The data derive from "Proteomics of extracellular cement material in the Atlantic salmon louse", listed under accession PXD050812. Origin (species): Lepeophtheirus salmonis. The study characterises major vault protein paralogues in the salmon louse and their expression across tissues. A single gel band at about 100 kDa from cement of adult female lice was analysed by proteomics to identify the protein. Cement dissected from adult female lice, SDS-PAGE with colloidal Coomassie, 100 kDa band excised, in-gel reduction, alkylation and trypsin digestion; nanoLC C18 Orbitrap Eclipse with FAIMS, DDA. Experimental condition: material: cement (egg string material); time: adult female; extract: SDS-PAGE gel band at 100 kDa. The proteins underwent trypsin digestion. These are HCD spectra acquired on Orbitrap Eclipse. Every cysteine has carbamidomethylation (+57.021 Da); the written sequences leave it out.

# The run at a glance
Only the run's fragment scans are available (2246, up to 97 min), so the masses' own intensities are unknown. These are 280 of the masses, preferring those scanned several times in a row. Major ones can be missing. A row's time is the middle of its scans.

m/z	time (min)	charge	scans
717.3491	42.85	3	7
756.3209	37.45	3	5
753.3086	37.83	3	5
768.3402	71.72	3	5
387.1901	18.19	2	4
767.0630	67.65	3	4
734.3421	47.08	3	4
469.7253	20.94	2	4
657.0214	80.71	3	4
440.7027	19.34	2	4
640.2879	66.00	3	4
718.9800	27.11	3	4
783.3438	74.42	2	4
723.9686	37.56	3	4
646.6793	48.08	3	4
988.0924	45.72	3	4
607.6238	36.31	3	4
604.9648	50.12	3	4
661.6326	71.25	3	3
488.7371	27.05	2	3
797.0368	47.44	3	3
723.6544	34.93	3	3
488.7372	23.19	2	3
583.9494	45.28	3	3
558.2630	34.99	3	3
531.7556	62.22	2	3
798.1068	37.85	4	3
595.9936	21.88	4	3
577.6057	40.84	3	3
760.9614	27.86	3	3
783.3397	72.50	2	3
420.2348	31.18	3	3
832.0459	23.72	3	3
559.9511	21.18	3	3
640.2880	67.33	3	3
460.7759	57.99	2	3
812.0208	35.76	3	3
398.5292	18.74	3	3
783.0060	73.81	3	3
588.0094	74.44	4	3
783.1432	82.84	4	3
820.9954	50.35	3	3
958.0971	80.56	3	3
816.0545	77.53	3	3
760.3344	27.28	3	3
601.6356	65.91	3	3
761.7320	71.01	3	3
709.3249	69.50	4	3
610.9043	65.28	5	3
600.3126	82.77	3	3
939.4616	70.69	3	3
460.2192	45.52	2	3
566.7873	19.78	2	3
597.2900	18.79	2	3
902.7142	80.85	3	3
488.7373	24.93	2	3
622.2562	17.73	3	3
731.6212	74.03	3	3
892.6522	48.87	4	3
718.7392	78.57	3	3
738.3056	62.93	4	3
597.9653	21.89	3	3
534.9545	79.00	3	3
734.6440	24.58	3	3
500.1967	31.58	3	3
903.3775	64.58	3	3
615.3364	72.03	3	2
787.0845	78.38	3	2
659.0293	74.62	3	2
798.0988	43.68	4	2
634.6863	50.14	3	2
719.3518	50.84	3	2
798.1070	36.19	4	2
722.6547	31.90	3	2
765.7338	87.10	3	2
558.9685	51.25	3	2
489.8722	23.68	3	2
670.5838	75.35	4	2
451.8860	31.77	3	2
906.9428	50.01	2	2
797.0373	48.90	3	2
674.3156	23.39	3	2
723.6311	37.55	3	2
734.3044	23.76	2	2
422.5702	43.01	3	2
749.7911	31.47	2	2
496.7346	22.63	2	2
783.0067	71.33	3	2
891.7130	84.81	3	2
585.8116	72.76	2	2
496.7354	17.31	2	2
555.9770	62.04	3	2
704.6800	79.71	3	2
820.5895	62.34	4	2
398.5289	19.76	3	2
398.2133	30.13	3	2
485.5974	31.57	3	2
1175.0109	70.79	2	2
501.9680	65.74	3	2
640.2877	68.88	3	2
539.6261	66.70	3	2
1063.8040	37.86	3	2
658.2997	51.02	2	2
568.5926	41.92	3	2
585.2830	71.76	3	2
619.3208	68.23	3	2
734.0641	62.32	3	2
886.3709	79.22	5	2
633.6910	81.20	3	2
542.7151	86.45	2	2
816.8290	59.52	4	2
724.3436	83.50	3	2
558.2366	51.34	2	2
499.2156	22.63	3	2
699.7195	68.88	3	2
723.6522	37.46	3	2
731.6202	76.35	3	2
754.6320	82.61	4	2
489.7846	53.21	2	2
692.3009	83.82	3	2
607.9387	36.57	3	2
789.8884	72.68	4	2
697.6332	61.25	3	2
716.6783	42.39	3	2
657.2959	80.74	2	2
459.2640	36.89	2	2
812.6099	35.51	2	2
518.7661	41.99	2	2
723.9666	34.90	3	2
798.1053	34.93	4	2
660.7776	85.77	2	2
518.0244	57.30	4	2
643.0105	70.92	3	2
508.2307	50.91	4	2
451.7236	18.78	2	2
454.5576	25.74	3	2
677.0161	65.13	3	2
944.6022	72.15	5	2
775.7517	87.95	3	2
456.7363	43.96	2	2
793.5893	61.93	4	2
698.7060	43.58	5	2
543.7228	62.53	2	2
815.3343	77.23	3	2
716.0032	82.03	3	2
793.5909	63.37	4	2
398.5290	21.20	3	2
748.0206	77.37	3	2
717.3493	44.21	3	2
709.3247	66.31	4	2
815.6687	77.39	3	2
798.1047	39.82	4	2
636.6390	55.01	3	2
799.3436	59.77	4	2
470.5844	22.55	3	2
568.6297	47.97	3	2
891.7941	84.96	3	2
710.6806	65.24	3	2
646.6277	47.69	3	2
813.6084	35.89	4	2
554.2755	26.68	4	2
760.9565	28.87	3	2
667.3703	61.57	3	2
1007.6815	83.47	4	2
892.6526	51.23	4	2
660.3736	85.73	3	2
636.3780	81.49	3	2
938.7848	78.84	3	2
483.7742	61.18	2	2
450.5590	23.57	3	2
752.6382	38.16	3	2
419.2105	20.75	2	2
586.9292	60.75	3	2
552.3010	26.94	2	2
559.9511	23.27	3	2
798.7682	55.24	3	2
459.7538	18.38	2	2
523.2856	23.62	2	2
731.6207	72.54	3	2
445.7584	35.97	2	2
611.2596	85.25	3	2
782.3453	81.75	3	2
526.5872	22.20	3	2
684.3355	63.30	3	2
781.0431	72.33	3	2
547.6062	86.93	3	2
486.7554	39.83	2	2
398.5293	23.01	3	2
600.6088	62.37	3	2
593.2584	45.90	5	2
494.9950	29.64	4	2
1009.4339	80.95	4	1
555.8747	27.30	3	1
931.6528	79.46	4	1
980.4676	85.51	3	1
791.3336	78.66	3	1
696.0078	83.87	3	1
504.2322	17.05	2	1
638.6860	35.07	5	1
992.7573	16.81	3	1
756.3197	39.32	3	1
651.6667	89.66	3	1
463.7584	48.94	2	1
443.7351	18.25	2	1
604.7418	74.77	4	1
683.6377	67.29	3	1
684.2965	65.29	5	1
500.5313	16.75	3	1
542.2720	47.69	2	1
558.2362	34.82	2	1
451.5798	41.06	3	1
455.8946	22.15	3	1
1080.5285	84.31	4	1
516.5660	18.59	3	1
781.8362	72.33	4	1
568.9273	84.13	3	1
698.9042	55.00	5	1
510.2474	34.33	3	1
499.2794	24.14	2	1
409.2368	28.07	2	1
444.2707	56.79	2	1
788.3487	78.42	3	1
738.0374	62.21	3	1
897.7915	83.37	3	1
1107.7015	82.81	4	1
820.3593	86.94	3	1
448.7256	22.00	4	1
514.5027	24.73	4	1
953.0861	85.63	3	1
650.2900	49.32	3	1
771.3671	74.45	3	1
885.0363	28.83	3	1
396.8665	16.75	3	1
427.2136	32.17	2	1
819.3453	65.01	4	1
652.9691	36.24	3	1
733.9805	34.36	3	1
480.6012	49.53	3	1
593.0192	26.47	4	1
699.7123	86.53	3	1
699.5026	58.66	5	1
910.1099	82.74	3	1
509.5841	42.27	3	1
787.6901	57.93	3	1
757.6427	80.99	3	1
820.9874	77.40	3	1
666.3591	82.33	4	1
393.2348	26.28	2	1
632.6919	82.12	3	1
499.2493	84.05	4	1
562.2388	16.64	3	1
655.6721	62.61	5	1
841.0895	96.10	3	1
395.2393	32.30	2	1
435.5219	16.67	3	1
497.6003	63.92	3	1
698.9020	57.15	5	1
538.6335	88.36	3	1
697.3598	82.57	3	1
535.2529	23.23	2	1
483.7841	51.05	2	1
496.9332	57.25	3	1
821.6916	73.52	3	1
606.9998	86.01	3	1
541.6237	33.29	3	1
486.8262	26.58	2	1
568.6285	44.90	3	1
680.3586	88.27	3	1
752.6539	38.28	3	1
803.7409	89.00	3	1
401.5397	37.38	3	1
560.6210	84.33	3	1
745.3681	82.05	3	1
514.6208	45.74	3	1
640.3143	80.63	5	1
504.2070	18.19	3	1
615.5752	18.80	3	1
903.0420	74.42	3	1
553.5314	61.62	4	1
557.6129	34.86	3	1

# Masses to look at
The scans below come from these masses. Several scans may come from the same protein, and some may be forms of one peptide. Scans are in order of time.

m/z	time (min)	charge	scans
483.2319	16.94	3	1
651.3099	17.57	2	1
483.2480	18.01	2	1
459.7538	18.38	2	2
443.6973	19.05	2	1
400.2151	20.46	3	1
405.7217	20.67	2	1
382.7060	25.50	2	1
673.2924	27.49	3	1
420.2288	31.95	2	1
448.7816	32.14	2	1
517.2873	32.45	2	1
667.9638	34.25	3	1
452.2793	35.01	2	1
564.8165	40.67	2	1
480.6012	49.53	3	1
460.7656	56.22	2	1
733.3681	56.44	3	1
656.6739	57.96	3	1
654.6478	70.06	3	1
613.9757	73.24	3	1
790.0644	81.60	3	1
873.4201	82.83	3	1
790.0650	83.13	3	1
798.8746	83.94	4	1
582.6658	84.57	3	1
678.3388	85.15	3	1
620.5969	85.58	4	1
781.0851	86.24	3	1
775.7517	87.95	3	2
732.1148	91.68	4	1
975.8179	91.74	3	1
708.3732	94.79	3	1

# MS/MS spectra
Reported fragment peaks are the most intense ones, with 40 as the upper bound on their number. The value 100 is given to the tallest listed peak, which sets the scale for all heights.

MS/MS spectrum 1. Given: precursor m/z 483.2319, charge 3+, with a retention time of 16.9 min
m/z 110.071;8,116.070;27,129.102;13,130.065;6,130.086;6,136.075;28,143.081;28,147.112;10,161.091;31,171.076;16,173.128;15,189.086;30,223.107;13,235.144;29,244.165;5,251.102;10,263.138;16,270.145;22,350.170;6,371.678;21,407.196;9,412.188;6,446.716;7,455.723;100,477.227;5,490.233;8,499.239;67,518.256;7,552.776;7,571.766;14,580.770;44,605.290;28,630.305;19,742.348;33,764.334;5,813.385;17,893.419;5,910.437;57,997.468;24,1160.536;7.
Top candidate: STVYSPAHSNQEK
Posterior probability: 0.99
Competing matches: none
Protein: Vitellogenin 2 (A7TZD9)
Fragment matches: y_1 147.112; y_4 518.256; y_5 605.290; y_6 742.348; y_6^2+ 371.678; y_7 813.385; y_7^2+ 407.196; y_8 910.437; y_8^2+ 455.723; y_9 997.468; y_9^2+ 499.239; y_10 1160.536; y_10^2+ 580.770; y_11^2+ 630.305; b_2 189.086; y_1-H2O 129.102; y_1-NH3 130.086; y_8-NH3 893.419; y_8-H2O^2+ 446.716; y_9-H2O^2+ 490.233; y_10-H2O^2+ 571.766; b_2-H2O 171.076; b_3-H2O 270.145; a_2 161.091; parent-H2O^3+ 477.227; int(YS-CO) 223.107; int(VY-CO) 235.144; int(YS) 251.102; int(VY) 263.138; int(VYS) 350.170; imm. H 110.071; imm. Y 136.075

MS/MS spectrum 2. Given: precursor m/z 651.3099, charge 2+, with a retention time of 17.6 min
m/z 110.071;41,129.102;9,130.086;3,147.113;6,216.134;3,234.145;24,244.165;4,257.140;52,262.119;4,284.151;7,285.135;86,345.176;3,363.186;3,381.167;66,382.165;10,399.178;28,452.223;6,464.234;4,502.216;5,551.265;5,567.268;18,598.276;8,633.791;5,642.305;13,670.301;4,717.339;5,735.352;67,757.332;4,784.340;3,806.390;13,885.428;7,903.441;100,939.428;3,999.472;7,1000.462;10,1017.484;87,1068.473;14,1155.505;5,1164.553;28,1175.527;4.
Top candidate: HFNPAPSSTESK
Posterior probability: 0.99
Competing matches: none
Protein: Vitellogenin 2 (A7TZD9)
Fragment matches: y_1 147.113; y_2 234.145; y_3 363.186; y_4 464.234; y_5 551.265; y_7 735.352; y_8 806.390; y_9 903.441; y_9^2+ 452.223; y_10 1017.484; y_11 1164.553; b_2 285.135; b_3 399.178; b_5 567.268; b_9 939.428; b_10 1068.473; b_11 1155.505; y_1-H2O 129.102; y_1-NH3 130.086; y_2-H2O 216.134; y_3-H2O 345.176; y_7-H2O 717.339; y_9-H2O 885.428; y_10-H2O 999.472; y_10-NH3 1000.462; b_3-H2O 381.167; a_2 257.140; parent-H2O^2+ 642.305; int(FN) 262.119; int(PSSTE) 502.216; imm. H 110.071

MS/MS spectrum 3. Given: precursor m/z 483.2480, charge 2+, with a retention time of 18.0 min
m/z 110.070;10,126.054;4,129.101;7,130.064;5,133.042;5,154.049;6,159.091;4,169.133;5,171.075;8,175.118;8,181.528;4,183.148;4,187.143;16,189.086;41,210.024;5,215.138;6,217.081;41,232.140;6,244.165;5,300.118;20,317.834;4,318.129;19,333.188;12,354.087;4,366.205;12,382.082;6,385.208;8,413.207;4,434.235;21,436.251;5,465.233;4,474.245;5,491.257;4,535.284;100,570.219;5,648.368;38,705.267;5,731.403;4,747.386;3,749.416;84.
Top candidate: SETITTGTR
Posterior probability: 0.99
Competing matches: none
Protein: Vitellogenin 2 (A7TZD9)
Fragment matches: y_1 175.118; y_3 333.188; y_4 434.235; y_5 535.284; y_6 648.368; y_7 749.416; b_2 217.081; b_3 318.129; y_7-H2O 731.403; y_7-H2O^2+ 366.205; b_3-H2O 300.118; b_4-H2O 413.207; a_2 189.086; parent-H2O^2+ 474.245; int(TI-CO) 187.143; int(TI) 215.138

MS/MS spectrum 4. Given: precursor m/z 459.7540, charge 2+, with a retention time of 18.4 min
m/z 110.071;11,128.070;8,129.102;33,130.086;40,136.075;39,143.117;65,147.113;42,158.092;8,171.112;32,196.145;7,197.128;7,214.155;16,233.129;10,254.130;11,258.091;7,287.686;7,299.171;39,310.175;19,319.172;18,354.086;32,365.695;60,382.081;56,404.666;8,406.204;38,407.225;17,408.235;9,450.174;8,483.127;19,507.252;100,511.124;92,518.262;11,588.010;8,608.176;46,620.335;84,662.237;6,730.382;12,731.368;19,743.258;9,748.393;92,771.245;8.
Top candidate: AVQITSGSR
Posterior probability: 0.99
Competing matches: none
Protein: Vitellogenin 2 (A7TZD9)
Fragment matches: y_3 319.172; y_4 406.204; y_5 507.252; y_5^2+ 254.130; y_6 620.335; y_7 748.393; b_2 171.112; b_3 299.171; y_1-NH3 158.092; y_7-H2O 730.382; y_7-NH3 731.368; y_7-H2O^2+ 365.695; a_2 143.117

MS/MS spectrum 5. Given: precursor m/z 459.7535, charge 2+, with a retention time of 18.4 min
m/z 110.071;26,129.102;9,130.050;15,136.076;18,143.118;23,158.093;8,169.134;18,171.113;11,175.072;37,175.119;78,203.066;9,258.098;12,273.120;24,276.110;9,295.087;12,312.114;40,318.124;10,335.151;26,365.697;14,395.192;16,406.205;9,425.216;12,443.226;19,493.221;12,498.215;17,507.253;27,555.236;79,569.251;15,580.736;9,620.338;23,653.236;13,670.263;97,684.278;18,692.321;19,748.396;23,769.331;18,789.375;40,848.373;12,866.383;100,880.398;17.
The same precursor as scan 4 and at about the same time. Recurring here: scan 4's b_2, y_4, y_5, y_6 and y_7.
Top candidate: AVQITSGSR
Posterior probability: 0.99
Competing matches: none
Protein: Vitellogenin 2 (A7TZD9)
Fragment matches: y_1 175.119; y_4 406.205; y_5 507.253; y_6 620.338; y_7 748.396; b_2 171.113; y_1-NH3 158.093; y_7-H2O^2+ 365.697; a_2 143.118

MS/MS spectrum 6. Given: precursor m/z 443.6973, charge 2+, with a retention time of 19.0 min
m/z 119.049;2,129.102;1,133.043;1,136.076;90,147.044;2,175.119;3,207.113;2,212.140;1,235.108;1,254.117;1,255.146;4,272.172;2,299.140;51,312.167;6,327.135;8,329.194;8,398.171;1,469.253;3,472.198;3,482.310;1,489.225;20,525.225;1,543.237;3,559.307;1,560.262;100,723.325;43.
Top candidate: YYACGPR
Posterior probability: 0.99
Competing matches: none
Protein: Vitellogenin 2 (A7TZD9)
Fragment matches: y_1 175.119; y_2 272.172; y_3 329.194; y_4 489.225; y_5 560.262; y_6 723.325; b_2 327.135; b_3 398.171; y_2-NH3 255.146; y_3-NH3 312.167; y_4-NH3 472.198; y_5-NH3 543.237; a_2 299.140; int(YA-CO) 207.113; int(YA) 235.108; imm. C(cam) 133.043; imm. Y 136.076

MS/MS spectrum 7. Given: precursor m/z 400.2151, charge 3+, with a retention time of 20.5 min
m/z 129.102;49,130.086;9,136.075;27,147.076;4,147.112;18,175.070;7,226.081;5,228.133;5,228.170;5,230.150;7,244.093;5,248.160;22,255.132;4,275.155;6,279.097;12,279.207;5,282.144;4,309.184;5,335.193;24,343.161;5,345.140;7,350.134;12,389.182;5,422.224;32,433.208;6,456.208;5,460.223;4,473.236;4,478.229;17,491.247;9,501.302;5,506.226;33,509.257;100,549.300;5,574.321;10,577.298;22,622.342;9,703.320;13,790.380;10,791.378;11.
Top candidate: VKYDALSSSTK
Posterior probability: 0.99
Competing matches: none
Protein: Vitellogenin 2 (A7TZD9)
Fragment matches: y_1 147.112; y_2 248.160; y_3 335.193; y_4 422.224; y_5 509.257; y_5^2+ 255.132; y_6 622.342; b_2 228.170; b_5 577.298; y_1-H2O 129.102; y_1-NH3 130.086; y_2-H2O 230.150; y_5-H2O 491.247; y_8-NH3 791.378; a_5 549.300; int(SS-CO) 147.076; int(SS) 175.070; int(YD) 279.097; int(YDA) 350.134; int(KYDA) 478.229; imm. Y 136.075

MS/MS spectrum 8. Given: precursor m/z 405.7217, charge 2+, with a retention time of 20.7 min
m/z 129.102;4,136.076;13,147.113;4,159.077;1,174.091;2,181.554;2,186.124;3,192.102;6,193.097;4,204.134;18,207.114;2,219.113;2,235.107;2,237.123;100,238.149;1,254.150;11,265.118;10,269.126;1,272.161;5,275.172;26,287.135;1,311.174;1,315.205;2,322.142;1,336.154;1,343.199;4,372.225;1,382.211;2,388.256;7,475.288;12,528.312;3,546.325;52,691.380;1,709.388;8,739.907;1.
Top candidate: TYASIAGK
Posterior probability: 0.99
Competing matches: none
Protein: Vitellogenin 2 (A7TZD9)
Fragment matches: y_1 147.113; y_2 204.134; y_3 275.172; y_4 388.256; y_5 475.288; y_5^2+ 238.149; y_6 546.325; y_7 709.388; b_2 265.118; b_3 336.154; y_1-H2O 129.102; y_2-H2O 186.124; y_6-H2O 528.312; y_7-H2O 691.380; a_2 237.123; int(AS) 159.077; int(YA-CO) 207.114; int(YA) 235.107; int(ASI-H2O) 254.150; int(ASI) 272.161; int(YAS) 322.142; int(ASIA) 343.199; imm. Y 136.076

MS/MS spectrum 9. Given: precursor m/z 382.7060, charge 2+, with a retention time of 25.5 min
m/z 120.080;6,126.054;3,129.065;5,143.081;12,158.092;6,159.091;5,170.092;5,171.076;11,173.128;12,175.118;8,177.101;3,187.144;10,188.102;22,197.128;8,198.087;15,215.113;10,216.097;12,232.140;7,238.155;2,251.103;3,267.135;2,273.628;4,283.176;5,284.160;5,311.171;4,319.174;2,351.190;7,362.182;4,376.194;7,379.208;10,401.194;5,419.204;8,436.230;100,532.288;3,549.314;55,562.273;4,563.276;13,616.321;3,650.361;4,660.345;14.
Top candidate: NTIGFGR
Posterior probability: 0.99
Competing matches: none
Protein: Vitellogenin 2 (A7TZD9)
Fragment matches: y_1 175.118; y_2 232.140; y_3 379.208; y_4 436.230; y_5 549.314; y_6 650.361; b_2 216.097; y_1-NH3 158.092; y_2-NH3 215.113; y_3-NH3 362.182; y_4-NH3 419.204; y_5-NH3 532.288; b_2-H2O 198.087; b_3-H2O 311.171; a_2 188.102; imm. F 120.080

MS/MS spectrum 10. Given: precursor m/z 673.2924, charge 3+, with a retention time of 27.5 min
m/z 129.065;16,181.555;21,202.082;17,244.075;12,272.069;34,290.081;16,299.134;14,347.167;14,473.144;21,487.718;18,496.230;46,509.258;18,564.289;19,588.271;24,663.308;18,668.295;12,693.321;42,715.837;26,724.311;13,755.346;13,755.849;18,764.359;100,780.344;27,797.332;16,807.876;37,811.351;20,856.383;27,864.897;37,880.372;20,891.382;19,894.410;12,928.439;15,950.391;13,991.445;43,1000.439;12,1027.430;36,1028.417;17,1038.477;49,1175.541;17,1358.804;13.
Top candidate: WHGTWETEPNSPSM[+15.9949]SQK
Posterior probability: 0.90
Competing matches: none
Protein: Vitellogenin 2 (A7TZD9)
Fragment matches: y_6 693.321; y_6^2+ 347.167; y_7 780.344; y_8 894.410; y_9 991.445; y_9^2+ 496.230; b_5 668.295; b_6 797.332; b_8 1027.430; y_9-NH3^2+ 487.718; b_7-H2O 880.372; int(PNS) 299.134

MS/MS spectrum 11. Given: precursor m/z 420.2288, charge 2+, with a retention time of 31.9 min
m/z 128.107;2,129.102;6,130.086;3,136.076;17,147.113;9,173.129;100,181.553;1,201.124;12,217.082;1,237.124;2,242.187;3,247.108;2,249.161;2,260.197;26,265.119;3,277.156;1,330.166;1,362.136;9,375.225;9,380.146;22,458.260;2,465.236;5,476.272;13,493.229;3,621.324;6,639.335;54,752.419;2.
Top candidate: SLYTDLK
Posterior probability: 0.99
Competing matches: none
Protein: Vitellogenin 2 (A7TZD9)
Fragment matches: y_1 147.113; y_2 260.197; y_3 375.225; y_4 476.272; y_5 639.335; y_6 752.419; b_2 201.124; b_4 465.236; y_1-H2O 129.102; y_1-NH3 130.086; y_2-H2O 242.187; y_4-H2O 458.260; y_5-H2O 621.324; a_2 173.129; int(TD) 217.082; int(YT-CO) 237.124; int(YT-H2O) 247.108; int(LY-CO) 249.161; int(YT) 265.119; int(LY) 277.156; int(TDL) 330.166; int(YTD-H2O) 362.136; int(YTD) 380.146; int(LYTD) 493.229; imm. Y 136.076

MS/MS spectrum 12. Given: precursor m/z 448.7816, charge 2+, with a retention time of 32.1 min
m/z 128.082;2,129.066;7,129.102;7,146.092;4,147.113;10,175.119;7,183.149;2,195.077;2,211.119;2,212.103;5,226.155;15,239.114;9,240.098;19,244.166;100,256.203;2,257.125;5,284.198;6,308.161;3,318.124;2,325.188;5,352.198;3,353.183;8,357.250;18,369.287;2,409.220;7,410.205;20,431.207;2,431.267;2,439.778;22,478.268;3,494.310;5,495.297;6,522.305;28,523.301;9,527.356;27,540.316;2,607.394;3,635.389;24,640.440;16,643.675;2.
Top candidate: QQIGIIPK
Posterior probability: 0.99
Competing matches: none
Protein: Vitellogenin 2 (A7TZD9)
Fragment matches: y_1 147.113; y_2 244.166; y_3 357.250; y_5 527.356; y_6 640.440; b_2 257.125; b_5 540.316; y_1-H2O 129.102; y_2-H2O 226.155; b_2-H2O 239.114; b_2-NH3 240.098; b_3-H2O 352.198; b_3-NH3 353.183; b_4-H2O 409.220; b_4-NH3 410.205; b_5-H2O 522.305; b_6-H2O 635.389; parent-H2O^2+ 439.778; int(IGI) 284.198

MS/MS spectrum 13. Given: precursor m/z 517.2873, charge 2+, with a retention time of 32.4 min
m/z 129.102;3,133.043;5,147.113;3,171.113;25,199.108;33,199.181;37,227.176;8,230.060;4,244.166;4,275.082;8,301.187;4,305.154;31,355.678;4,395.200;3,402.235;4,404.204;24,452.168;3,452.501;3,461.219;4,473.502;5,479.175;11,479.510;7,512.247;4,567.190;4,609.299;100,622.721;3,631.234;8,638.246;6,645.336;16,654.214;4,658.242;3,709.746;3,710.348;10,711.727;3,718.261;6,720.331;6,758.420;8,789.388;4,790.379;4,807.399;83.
Top candidate: LIPTPSYSR
Posterior probability: 0.99
Competing matches: none
Protein: Vitellogenin 2 (A7TZD9)
Fragment matches: y_4 512.247; y_5 609.299; y_5^2+ 305.154; y_6 710.348; y_6^2+ 355.678; y_7 807.399; y_7^2+ 404.204; b_2 227.176; y_7-H2O 789.388; y_7-NH3 790.379; y_7-H2O^2+ 395.200; a_2 199.181; int(PT-CO) 171.113; int(PT) 199.108
Likely co-fragmented peptide: CNIGWTGPK, charge 2, m/z 516.75; its peaks: y_1 147.113; y_2 244.166; b_2 275.082; y_3 301.187; y_4 402.235; y_6 645.336; y_7 758.420

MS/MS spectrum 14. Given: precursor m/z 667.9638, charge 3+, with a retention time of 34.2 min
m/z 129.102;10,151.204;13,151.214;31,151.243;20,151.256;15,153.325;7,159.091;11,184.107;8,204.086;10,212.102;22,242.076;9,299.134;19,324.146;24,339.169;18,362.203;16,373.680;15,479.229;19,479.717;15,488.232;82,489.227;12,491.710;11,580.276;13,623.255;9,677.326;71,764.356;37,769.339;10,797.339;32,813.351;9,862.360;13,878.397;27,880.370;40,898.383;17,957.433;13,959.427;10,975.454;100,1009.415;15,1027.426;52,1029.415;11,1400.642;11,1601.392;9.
Relative to scan 10, this peptide measures about 15.99 Da lighter. The peaks in common include that scan's b_6 and b_8. Moved by the same mass, divided by the ion's charge: scan 10's y_6 to 677.326, y_6^2+ to 339.169, y_7 to 764.356, y_9 to 975.454, y_9^2+ to 488.232.
Top candidate: WHGTWETEPNSPSMSQK
Posterior probability: 0.99
Competing matches: none
Protein: Vitellogenin 2 (A7TZD9)
Fragment matches: y_3 362.203; y_5 580.276; y_6 677.326; y_6^2+ 339.169; y_7 764.356; y_8 878.397; y_9 975.454; y_9^2+ 488.232; b_2 324.146; b_6 797.339; b_7 898.383; b_8 1027.426; y_1-H2O 129.102; y_7-H2O^2+ 373.680; y_9-H2O^2+ 479.229; y_9-NH3^2+ 479.717; b_7-H2O 880.370; b_8-H2O 1009.415; a_6 769.339; int(PN-CO) 184.107; int(PN) 212.102; int(PNS) 299.134; imm. W 159.091

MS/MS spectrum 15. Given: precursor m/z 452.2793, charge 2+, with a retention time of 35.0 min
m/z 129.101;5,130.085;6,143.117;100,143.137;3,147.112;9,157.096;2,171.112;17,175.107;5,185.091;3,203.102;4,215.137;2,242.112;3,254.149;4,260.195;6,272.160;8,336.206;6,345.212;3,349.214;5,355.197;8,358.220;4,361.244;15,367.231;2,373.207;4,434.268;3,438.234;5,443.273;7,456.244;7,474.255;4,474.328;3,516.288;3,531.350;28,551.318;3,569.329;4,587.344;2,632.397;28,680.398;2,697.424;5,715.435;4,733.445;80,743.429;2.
Top candidate: GITTGITIK
Posterior probability: 0.99
Competing matches: none
Protein: Vitellogenin 2 (A7TZD9)
Fragment matches: y_1 147.112; y_2 260.195; y_3 361.244; y_4 474.328; y_5 531.350; y_6 632.397; y_7 733.445; b_2 171.112; b_3 272.160; b_4 373.207; y_1-H2O 129.101; y_1-NH3 130.085; y_7-H2O 715.435; y_7-H2O^2+ 358.220; b_3-H2O 254.149; b_4-H2O 355.197; a_2 143.117; a_4 345.212; parent-H2O^2+ 443.273; int(TT-CO) 175.107; int(TT-H2O) 185.091; int(TT) 203.102; int(IT) 215.137

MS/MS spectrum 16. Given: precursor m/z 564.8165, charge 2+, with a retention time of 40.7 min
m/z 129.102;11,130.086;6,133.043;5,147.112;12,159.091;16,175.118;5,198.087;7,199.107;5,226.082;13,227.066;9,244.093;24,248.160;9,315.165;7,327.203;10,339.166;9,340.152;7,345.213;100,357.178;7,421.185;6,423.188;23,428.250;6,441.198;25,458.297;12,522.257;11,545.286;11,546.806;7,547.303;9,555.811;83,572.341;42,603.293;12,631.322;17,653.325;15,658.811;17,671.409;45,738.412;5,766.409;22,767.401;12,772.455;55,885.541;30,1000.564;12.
Top candidate: QDLTVNIPTK
Posterior probability: 0.99
Competing matches: none
Protein: Vitellogenin 2 (A7TZD9)
Fragment matches: y_1 147.112; y_2 248.160; y_3 345.213; y_4 458.297; y_5 572.341; y_6 671.409; y_7 772.455; y_8 885.541; y_9 1000.564; b_2 244.093; b_3 357.178; y_1-H2O 129.102; y_1-NH3 130.086; y_3-H2O 327.203; b_2-H2O 226.082; b_2-NH3 227.066; b_3-H2O 339.166; b_3-NH3 340.152; b_4-NH3 441.198; b_6-H2O 653.325; b_7-H2O 766.409; parent-H2O^2+ 555.811; int(PT) 199.107; int(TVN) 315.165; int(LTVN) 428.250

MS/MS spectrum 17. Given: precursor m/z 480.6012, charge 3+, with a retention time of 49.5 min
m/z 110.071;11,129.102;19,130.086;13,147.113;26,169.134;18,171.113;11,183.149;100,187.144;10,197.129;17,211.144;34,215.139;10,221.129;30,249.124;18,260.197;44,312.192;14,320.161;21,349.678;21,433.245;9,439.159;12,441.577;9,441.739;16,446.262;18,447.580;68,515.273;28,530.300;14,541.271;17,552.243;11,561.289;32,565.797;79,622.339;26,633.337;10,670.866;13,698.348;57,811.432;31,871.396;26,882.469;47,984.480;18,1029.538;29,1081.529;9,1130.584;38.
Top candidate: VPITFAIHDGEIK
Posterior probability: 0.99
Competing matches: none
Protein: Vitellogenin 2 (A7TZD9)
Fragment matches: y_1 147.113; y_2 260.197; y_4 446.262; y_5 561.289; y_6 698.348; y_6^2+ 349.678; y_7 811.432; y_8 882.469; y_8^2+ 441.739; y_9 1029.538; y_9^2+ 515.273; y_10 1130.584; y_10^2+ 565.797; y_11^2+ 622.339; y_12^2+ 670.866; y_12^3+ 447.580; b_2 197.129; y_1-H2O 129.102; y_1-NH3 130.086; a_2 169.134; int(PI-CO) 183.149; int(IT-CO) 187.144; int(PI) 211.144; int(IT) 215.139; int(TF-CO) 221.129; int(TF) 249.124; int(PIT) 312.192; int(TFA) 320.161; int(ITFA) 433.245; int(HDGE) 439.159; int(PITFA) 530.300; imm. H 110.071

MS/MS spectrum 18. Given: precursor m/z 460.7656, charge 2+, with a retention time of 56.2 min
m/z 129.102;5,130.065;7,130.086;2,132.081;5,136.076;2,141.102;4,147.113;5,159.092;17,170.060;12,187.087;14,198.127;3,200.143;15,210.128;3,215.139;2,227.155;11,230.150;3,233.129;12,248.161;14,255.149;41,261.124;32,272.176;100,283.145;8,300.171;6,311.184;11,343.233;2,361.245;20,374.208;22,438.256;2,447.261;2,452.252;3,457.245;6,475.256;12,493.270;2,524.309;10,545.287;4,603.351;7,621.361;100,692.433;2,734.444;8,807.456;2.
Top candidate: WIPYLTK
Posterior probability: 0.99
Competing matches: none
Protein: Vitellogenin 2 (A7TZD9)
Fragment matches: y_1 147.113; y_2 248.161; y_3 361.245; y_4 524.309; y_5 621.361; y_5^2+ 311.184; y_6 734.444; b_2 300.171; y_1-H2O 129.102; y_1-NH3 130.086; y_2-H2O 230.150; y_3-H2O 343.233; y_5-H2O 603.351; a_2 272.176; parent-NH3^2+ 452.252; int(LT) 215.139; int(PY-CO) 233.129; int(PY) 261.124; int(IPY) 374.208; int(PYLT) 475.256; imm. Y 136.076; imm. W 159.092

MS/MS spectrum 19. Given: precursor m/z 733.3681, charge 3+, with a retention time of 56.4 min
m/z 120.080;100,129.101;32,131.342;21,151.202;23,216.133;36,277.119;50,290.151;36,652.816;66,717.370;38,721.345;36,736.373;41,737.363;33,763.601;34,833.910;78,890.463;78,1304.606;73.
Top candidate: AAFELFSKPGSPTEGQVYGGR
Posterior probability: 0.90
Competing matches: none
Protein: Vitellogenin 2 (A7TZD9)
Fragment matches: y_7 736.373; y_13 1304.606; y_13^2+ 652.816; y_16^2+ 833.910; y_17^2+ 890.463; b_3 290.151; int(SK) 216.133; int(FE) 277.119; imm. F 120.080

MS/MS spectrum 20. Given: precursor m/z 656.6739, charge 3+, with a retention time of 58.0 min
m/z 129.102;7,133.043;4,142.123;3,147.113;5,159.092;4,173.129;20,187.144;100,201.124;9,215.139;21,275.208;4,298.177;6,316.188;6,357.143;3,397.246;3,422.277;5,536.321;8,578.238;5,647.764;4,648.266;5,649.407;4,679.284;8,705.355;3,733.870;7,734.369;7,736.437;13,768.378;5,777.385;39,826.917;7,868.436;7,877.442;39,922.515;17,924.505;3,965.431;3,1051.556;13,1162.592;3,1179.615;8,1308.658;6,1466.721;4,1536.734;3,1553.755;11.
Top candidate: TITVSGTEQEWSLNFKK
Posterior probability: 0.99
Competing matches: none
Protein: Vitellogenin 2 (A7TZD9)
Fragment matches: y_1 147.113; y_2 275.208; y_3 422.277; y_4 536.321; y_5 649.407; y_6 736.437; y_7 922.515; y_8 1051.556; y_9 1179.615; y_10 1308.658; y_11^2+ 705.355; y_12 1466.721; y_12^2+ 733.870; y_13 1553.755; y_13^2+ 777.385; y_14^2+ 826.917; y_15^2+ 877.442; b_2 215.139; b_3 316.188; y_1-H2O 129.102; y_9-NH3 1162.592; y_13-NH3 1536.734; y_13-H2O^2+ 768.378; y_15-H2O^2+ 868.436; b_3-H2O 298.177; b_4-H2O 397.246; a_2 187.144; int(TV-CO) 173.129; int(TV) 201.124; imm. W 159.092; y_12^2+ isotope 734.369

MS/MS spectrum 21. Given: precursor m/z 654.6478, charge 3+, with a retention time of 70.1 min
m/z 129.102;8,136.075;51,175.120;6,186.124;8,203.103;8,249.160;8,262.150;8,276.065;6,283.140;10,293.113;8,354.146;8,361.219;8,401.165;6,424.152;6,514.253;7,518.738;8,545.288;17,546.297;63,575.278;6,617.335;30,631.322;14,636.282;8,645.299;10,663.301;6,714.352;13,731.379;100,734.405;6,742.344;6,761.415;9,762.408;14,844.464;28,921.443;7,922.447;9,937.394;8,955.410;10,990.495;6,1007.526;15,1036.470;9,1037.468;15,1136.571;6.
Top candidate: TTESIMYEYINAGQVSR
Posterior probability: 0.99
Competing matches: none
Protein: Vitellogenin 2 (A7TZD9)
Fragment matches: y_1 175.120; y_2 262.150; y_3 361.219; y_5 546.297; y_6 617.335; y_7 731.379; y_8 844.464; y_9 1007.526; y_10 1136.571; b_2 203.103; b_6 663.301; b_8 955.410; y_7-NH3 714.352; y_9-NH3 990.495; b_4-H2O 401.165; b_5-H2O 514.253; b_8-H2O 937.394; int(YE) 293.113; int(MYE) 424.152; imm. Y 136.075

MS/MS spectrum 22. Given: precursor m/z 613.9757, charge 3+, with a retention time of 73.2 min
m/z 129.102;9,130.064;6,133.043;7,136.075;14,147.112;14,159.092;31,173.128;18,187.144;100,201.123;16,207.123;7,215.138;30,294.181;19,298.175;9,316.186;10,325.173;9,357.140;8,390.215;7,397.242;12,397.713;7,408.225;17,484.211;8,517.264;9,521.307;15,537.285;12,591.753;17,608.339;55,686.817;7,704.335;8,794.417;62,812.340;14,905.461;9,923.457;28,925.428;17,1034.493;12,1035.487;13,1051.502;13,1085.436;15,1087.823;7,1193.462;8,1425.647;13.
Relative to scan 20, this peptide measures about 128.09 Da lighter. Shared peaks include scan 20's b_2, b_3 and y_1. Shifted by that mass: that scan's y_3 to 294.181 (y_2 here), y_4 to 408.225 (y_3 here), y_5 to 521.307 (y_4 here), y_6 to 608.339 (y_5 here), y_7 to 794.417 (y_6 here).
Top candidate: TITVSGTEQEWSLNFK
Posterior probability: 0.99
Competing matches: none
Protein: Vitellogenin 2 (A7TZD9)
Fragment matches: y_1 147.112; y_2 294.181; y_3 408.225; y_4 521.307; y_5 608.339; y_6 794.417; y_6^2+ 397.713; y_7 923.457; y_12 1425.647; b_2 215.138; b_3 316.186; y_1-H2O 129.102; y_3-H2O 390.215; y_8-NH3 1034.493; y_8-H2O^2+ 517.264; y_12-H2O^2+ 704.335; b_3-H2O 298.175; b_4-H2O 397.242; a_2 187.144; int(TV-CO) 173.128; int(TV) 201.123; imm. W 159.092

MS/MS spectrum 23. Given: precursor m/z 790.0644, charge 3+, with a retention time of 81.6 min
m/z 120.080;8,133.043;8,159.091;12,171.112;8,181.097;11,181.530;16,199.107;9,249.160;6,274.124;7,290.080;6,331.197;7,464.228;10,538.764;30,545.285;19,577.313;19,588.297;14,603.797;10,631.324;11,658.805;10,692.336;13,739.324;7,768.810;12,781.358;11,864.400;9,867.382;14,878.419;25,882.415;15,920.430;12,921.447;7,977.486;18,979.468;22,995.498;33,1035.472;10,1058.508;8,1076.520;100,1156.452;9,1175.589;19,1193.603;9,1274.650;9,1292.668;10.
Top candidate: ICVDGHVTLPTVPTWDIGMTR
Posterior probability: 0.99
Competing matches: none
Protein: Vitellogenin 2 (A7TZD9)
Fragment matches: y_4 464.228; y_5 577.313; y_6 692.336; y_7 878.419; y_8 979.468; y_9 1076.520; y_9^2+ 538.764; y_10 1175.589; y_10^2+ 588.297; b_2 274.124; b_8 882.415; b_9 995.498; b_11 1193.603; b_12 1292.668; y_9-H2O 1058.508; b_8-H2O 864.400; b_9-H2O 977.486; b_12-H2O 1274.650; int(IG) 171.112; int(PT-H2O) 181.097; int(PT) 199.107; imm. C(cam) 133.043; imm. W 159.091

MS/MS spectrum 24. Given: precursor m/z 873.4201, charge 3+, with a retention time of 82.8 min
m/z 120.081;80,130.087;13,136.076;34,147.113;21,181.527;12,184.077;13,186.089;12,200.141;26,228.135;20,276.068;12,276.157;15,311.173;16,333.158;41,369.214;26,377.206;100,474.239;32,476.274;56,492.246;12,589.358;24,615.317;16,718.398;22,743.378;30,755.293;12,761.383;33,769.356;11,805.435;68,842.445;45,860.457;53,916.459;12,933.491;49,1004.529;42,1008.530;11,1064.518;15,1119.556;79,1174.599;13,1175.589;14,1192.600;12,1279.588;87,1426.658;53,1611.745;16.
Top candidate: QVTYPTAVFGQFCDAQSEIVTEK
Posterior probability: 0.99
Competing matches: none
Protein: a variant or close relative of Vitellogenin 2 (A7TZD9)
Fragment matches: y_1 147.113; y_2 276.157; y_3 377.206; y_4 476.274; y_5 589.358; y_6 718.398; y_7 805.435; y_8 933.491; y_9 1004.529; y_10 1119.556; y_11 1279.588; y_12 1426.658; y_14 1611.745; b_2 228.135; b_4 492.246; b_7 761.383; b_8 860.457; b_11 1192.600; y_1-NH3 130.087; y_8-NH3 916.459; y_13-NH3^2+ 769.356; b_3-H2O 311.173; b_4-H2O 474.239; b_7-H2O 743.378; b_8-H2O 842.445; b_11-H2O 1174.599; b_11-NH3 1175.589; a_2 200.141; int(GQ) 186.089; int(CD) 276.068; int(FGQ) 333.158; int(PTAV) 369.214; imm. F 120.081; imm. Y 136.076

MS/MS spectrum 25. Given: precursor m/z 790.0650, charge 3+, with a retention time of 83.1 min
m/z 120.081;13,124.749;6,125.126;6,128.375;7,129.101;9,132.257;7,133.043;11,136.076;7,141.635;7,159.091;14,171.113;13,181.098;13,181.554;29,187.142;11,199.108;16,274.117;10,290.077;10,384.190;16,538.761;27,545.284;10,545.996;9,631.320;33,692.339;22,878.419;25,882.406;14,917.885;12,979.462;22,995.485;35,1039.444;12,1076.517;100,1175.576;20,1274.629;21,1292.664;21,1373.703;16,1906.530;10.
The same precursor as scan 23, but 2 min later. The peaks in common include scan 23's b_9, b_12, y_6, y_7, y_8, y_9, y_9^2+ and y_10.
Top candidate: ICVDGHVTLPTVPTWDIGMTR
Posterior probability: 0.90
Competing matches: none
Protein: Vitellogenin 2 (A7TZD9)
Fragment matches: y_6 692.339; y_7 878.419; y_8 979.462; y_9 1076.517; y_9^2+ 538.761; y_10 1175.576; y_12 1373.703; b_2 274.117; b_8 882.406; b_9 995.485; b_12 1292.664; int(IG) 171.113; int(PT-H2O) 181.098; int(PT) 199.108; imm. C(cam) 133.043; imm. W 159.091

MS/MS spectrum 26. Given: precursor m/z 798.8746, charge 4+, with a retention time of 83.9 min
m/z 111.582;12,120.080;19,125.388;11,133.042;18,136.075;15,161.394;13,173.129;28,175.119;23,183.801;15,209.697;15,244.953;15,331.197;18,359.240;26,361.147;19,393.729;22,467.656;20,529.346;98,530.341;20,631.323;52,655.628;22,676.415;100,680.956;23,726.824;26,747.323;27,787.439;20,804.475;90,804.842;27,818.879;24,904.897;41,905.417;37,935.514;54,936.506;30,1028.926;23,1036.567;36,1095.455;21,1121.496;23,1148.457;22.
Top candidate: SLPLHMDDCFHVIAGDCSTTMQFGILAR
Posterior probability: 0.90
Competing matches: none
Protein: Vitellogenin 2 (A7TZD9)
Fragment matches: y_1 175.119; y_3 359.240; y_5 529.346; y_6 676.415; y_7 804.475; y_8 935.514; y_9 1036.567; b_12^2+ 726.824; b_14^2+ 818.879; b_16^2+ 904.897; y_7-NH3 787.439; a_2 173.129; imm. F 120.080; imm. C(cam) 133.042

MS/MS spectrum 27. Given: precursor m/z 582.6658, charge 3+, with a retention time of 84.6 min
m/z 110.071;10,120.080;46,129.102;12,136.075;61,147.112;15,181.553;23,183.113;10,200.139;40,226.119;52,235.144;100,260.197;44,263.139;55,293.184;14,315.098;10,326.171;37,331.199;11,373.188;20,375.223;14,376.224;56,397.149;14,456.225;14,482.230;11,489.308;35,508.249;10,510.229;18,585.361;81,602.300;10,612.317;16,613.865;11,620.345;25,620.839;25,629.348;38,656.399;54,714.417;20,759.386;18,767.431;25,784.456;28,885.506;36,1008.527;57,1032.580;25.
Top candidate: YVLLPQFTQAPIDIK
Posterior probability: 0.99
Competing matches: none
Protein: Vitellogenin 2 (A7TZD9)
Fragment matches: y_1 147.112; y_2 260.197; y_3 375.223; y_5 585.361; y_5^2+ 293.184; y_6 656.399; y_7 784.456; y_8 885.506; y_9 1032.580; y_11^2+ 629.348; b_2 263.139; b_3 376.224; b_4 489.308; b_6 714.417; y_1-H2O 129.102; y_7-NH3 767.431; y_11-H2O^2+ 620.345; y_11-NH3^2+ 620.839; a_2 235.144; int(PQ) 226.119; int(PID) 326.171; int(PQF) 373.188; imm. F 120.080; imm. Y 136.075

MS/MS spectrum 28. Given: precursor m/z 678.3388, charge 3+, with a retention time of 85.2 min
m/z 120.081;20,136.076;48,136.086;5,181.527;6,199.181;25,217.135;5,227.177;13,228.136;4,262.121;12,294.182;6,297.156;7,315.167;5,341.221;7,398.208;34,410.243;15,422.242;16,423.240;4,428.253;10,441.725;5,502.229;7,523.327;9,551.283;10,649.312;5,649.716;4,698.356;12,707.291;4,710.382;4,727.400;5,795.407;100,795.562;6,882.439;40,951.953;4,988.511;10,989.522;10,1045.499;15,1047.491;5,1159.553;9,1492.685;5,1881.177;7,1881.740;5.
Top candidate: IINSIGEFNYSPFEGAFK
Posterior probability: 0.99
Competing matches: none
Protein: Vitellogenin 2 (A7TZD9)
Fragment matches: y_2 294.182; y_4 422.242; y_5 551.283; y_6 698.356; y_7 795.407; y_7^2+ 398.208; y_8 882.439; y_8^2+ 441.725; y_9 1045.499; y_10 1159.553; y_13 1492.685; b_2 227.177; b_3 341.221; b_4 428.253; b_7 727.400; b_9 988.511; y_17-NH3^2+ 951.953; b_4-H2O 410.243; b_5-H2O 523.327; b_7-NH3 710.382; a_2 199.181; int(IN) 228.136; int(FN) 262.121; int(INS-H2O) 297.156; int(INS) 315.167; int(PFEGA) 502.229; imm. F 120.081; imm. Y 136.076; b_9 isotope 989.522

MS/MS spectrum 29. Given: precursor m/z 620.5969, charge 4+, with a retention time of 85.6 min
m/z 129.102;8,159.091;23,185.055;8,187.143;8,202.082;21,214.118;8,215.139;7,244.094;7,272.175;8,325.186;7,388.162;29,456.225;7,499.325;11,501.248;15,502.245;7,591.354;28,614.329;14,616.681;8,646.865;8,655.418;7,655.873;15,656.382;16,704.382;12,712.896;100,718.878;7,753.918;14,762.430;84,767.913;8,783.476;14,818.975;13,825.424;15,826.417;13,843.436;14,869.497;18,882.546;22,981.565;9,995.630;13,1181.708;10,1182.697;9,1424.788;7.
Top candidate: SNWILQTIVNEGEIVQRPVGVK
Posterior probability: 0.99
Competing matches: none
Protein: Vitellogenin 2 (A7TZD9)
Fragment matches: y_5 499.325; y_6 655.418; y_7 783.476; y_8 882.546; y_9 995.630; y_11 1181.708; y_11^2+ 591.354; y_12^2+ 655.873; y_13 1424.788; y_13^2+ 712.896; y_14^2+ 762.430; y_15^2+ 818.975; y_16^2+ 869.497; b_2 202.082; b_3 388.162; b_4 501.248; b_5 614.329; b_7 843.436; y_1-H2O 129.102; y_12-H2O^2+ 646.865; y_13-NH3^2+ 704.382; y_14-NH3^2+ 753.918; y_18-NH3^2+ 981.565; b_2-NH3 185.055; b_7-H2O 825.424; b_7-NH3 826.417; int(TI-CO) 187.143; int(VN) 214.118; int(TI) 215.139; int(NE) 244.094; imm. W 159.091

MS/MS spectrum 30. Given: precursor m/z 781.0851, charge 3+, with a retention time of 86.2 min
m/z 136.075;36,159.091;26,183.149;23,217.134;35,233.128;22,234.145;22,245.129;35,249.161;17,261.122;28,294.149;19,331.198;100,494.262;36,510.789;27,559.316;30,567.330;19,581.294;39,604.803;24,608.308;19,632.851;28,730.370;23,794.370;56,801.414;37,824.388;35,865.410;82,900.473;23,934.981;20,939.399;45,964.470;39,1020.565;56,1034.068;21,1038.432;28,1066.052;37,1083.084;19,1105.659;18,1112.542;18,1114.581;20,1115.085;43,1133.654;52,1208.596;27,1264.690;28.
Top candidate: IPYVFRPFLPFVAGESNLM[+15.9949]K
Posterior probability: 0.99
Competing matches: none
Protein: Vitellogenin 2 (A7TZD9)
Fragment matches: y_2 294.149; y_5 608.308; y_7 794.370; y_8 865.410; y_9 964.470; y_11 1208.596; y_11^2+ 604.803; y_16^2+ 934.981; y_18^2+ 1066.052; y_19^2+ 1114.581; b_8 1020.565; b_8^2+ 510.789; b_9 1133.654; b_9^2+ 567.330; y_7-CH4SO 730.370; y_8-CH4SO 801.414; y_9-CH4SO 900.473; a_2 183.149; a_9 1105.659; int(PF-CO) 217.134; int(PY-CO) 233.128; int(PF) 245.129; int(PY) 261.122; imm. Y 136.075; y_19^2+ isotope 1115.085

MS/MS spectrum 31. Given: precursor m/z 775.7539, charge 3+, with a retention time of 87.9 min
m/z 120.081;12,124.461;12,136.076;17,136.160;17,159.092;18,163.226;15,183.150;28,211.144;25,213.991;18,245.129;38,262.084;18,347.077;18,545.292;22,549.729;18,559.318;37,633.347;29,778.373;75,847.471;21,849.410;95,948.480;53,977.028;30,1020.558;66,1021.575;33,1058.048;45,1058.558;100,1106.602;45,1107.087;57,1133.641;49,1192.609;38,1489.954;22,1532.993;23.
Compared with scan 30, this peptide measures about 15.99 Da lighter. Shared peaks include scan 30's b_8 and b_9. Shifted by that mass, divided by the ion's charge: that scan's y_7 to 778.373, y_8 to 849.410, y_9 to 948.480, y_11 to 1192.609, y_18^2+ to 1058.048.
Top candidate: IPYVFRPFLPFVAGESNLMK
Posterior probability: 0.90
Competing matches: none
Protein: Vitellogenin 2 (A7TZD9)
Fragment matches: y_7 778.373; y_8 849.410; y_9 948.480; y_11 1192.609; y_18^2+ 1058.048; y_19^2+ 1106.602; b_2 211.144; b_8 1020.558; b_9 1133.641; a_2 183.150; int(PF) 245.129; imm. F 120.081; imm. Y 136.076; y_18^2+ isotope 1058.558

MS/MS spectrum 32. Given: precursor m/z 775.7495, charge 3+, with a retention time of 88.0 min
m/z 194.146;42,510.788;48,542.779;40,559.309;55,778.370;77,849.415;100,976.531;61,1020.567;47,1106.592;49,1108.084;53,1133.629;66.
Same precursor as scan 31 and at about the same time. Recurring here: scan 31's b_8, b_9, y_7, y_8 and y_19^2+.
Top candidate: IPYVFRPFLPFVAGESNLMK
Posterior probability: 0.90
Competing matches: none
Protein: Vitellogenin 2 (A7TZD9)
Fragment matches: y_7 778.370; y_8 849.415; y_17^2+ 976.531; y_19^2+ 1106.592; b_8 1020.567; b_8^2+ 510.788; b_9 1133.629

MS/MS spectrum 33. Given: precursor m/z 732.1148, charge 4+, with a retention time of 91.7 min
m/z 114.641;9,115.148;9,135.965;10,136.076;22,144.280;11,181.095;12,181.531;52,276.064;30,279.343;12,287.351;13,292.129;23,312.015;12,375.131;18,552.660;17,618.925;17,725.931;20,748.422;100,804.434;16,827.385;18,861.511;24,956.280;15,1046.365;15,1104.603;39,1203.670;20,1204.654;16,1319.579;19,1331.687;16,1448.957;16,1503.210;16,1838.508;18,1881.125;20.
Top candidate: VSEETIEGVCDVIYQVNELPEYIVK
Posterior probability: 0.60
Competing matches: other, probability 0.40
Protein: Vitellogenin 2 (A7TZD9), if the peptide is right
Fragment matches: y_6 748.422; y_7 861.511; y_9 1104.603; y_10 1203.670; y_13^2+ 804.434; b_8-H2O 827.385; imm. Y 136.076

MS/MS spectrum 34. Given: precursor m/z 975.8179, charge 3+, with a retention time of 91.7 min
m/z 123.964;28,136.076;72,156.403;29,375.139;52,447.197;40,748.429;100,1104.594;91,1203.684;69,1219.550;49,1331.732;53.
Top candidate: VSEETIEGVCDVIYQVNELPEYIVK
Posterior probability: 0.60
Competing matches: other, probability 0.40
Protein: Vitellogenin 2 (A7TZD9), if the peptide is right
Fragment matches: y_6 748.429; y_9 1104.594; y_10 1203.684; y_11 1331.732; imm. Y 136.076

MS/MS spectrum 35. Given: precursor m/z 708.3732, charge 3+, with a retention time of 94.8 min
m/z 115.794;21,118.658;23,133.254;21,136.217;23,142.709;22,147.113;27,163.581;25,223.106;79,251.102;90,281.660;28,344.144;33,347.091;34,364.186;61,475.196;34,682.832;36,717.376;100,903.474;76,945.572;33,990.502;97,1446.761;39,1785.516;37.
Top candidate: SYIISIIDDLSSVEELAQK
Posterior probability: 0.90
Competing matches: none
Protein: Vitellogenin 2 (A7TZD9)
Fragment matches: y_1 147.113; y_6 717.376; y_8 903.474; y_9 990.502; b_2 251.102; b_3 364.186; a_2 223.106; int(IDD) 344.144

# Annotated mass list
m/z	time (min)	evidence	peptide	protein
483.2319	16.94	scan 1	STVYSPAHSNQEK	Vitellogenin 2 (A7TZD9)
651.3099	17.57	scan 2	HFNPAPSSTESK	Vitellogenin 2 (A7TZD9)
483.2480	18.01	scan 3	SETITTGTR	Vitellogenin 2 (A7TZD9)
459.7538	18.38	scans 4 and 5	AVQITSGSR	Vitellogenin 2 (A7TZD9)
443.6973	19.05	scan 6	YYACGPR	Vitellogenin 2 (A7TZD9)
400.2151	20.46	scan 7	VKYDALSSSTK	Vitellogenin 2 (A7TZD9)
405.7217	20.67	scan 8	TYASIAGK	Vitellogenin 2 (A7TZD9)
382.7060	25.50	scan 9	NTIGFGR	Vitellogenin 2 (A7TZD9)
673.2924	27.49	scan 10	WHGTWETEPNSPSM[+15.9949]SQK	Vitellogenin 2 (A7TZD9)
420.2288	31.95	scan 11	SLYTDLK	Vitellogenin 2 (A7TZD9)
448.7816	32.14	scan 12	QQIGIIPK	Vitellogenin 2 (A7TZD9)
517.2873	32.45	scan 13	LIPTPSYSR	Vitellogenin 2 (A7TZD9)
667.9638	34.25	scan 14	WHGTWETEPNSPSMSQK	Vitellogenin 2 (A7TZD9)
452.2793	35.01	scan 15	GITTGITIK	Vitellogenin 2 (A7TZD9)
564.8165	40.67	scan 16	QDLTVNIPTK	Vitellogenin 2 (A7TZD9)
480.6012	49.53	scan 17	VPITFAIHDGEIK	Vitellogenin 2 (A7TZD9)
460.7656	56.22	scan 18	WIPYLTK	Vitellogenin 2 (A7TZD9)
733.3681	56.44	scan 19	AAFELFSKPGSPTEGQVYGGR	Vitellogenin 2 (A7TZD9)
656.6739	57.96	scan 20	TITVSGTEQEWSLNFKK	Vitellogenin 2 (A7TZD9)
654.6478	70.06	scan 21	TTESIMYEYINAGQVSR	Vitellogenin 2 (A7TZD9)
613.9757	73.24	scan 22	TITVSGTEQEWSLNFK	Vitellogenin 2 (A7TZD9)
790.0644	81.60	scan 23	ICVDGHVTLPTVPTWDIGMTR	Vitellogenin 2 (A7TZD9)
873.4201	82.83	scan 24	QVTYPTAVFGQFCDAQSEIVTEK	a variant or close relative of Vitellogenin 2 (A7TZD9)
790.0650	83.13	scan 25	ICVDGHVTLPTVPTWDIGMTR	Vitellogenin 2 (A7TZD9)
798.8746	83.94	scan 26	SLPLHMDDCFHVIAGDCSTTMQFGILAR	Vitellogenin 2 (A7TZD9)
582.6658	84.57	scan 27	YVLLPQFTQAPIDIK	Vitellogenin 2 (A7TZD9)
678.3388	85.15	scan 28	IINSIGEFNYSPFEGAFK	Vitellogenin 2 (A7TZD9)
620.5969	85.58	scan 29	SNWILQTIVNEGEIVQRPVGVK	Vitellogenin 2 (A7TZD9)
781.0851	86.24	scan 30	IPYVFRPFLPFVAGESNLM[+15.9949]K	Vitellogenin 2 (A7TZD9)
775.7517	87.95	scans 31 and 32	IPYVFRPFLPFVAGESNLMK	Vitellogenin 2 (A7TZD9)
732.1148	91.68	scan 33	VSEETIEGVCDVIYQVNELPEYIVK (uncertain)	Vitellogenin 2 (A7TZD9), if the peptide is right
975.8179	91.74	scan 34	VSEETIEGVCDVIYQVNELPEYIVK (uncertain)	Vitellogenin 2 (A7TZD9), if the peptide is right
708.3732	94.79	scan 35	SYIISIIDDLSSVEELAQK	Vitellogenin 2 (A7TZD9)

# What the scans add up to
- Scans 1, 2, 3, 4, 5, 6, 7, 8, 9, 10, 11, 12, 13, 14, 15, 16, 17, 18, 19, 20, 21, 22, 23, 24, 25, 26, 27, 28, 29, 30, 31, 32 and 35: 28 peptides of Vitellogenin 2 (A7TZD9) or of its close relatives. Scans 33 and 34 may belong here too.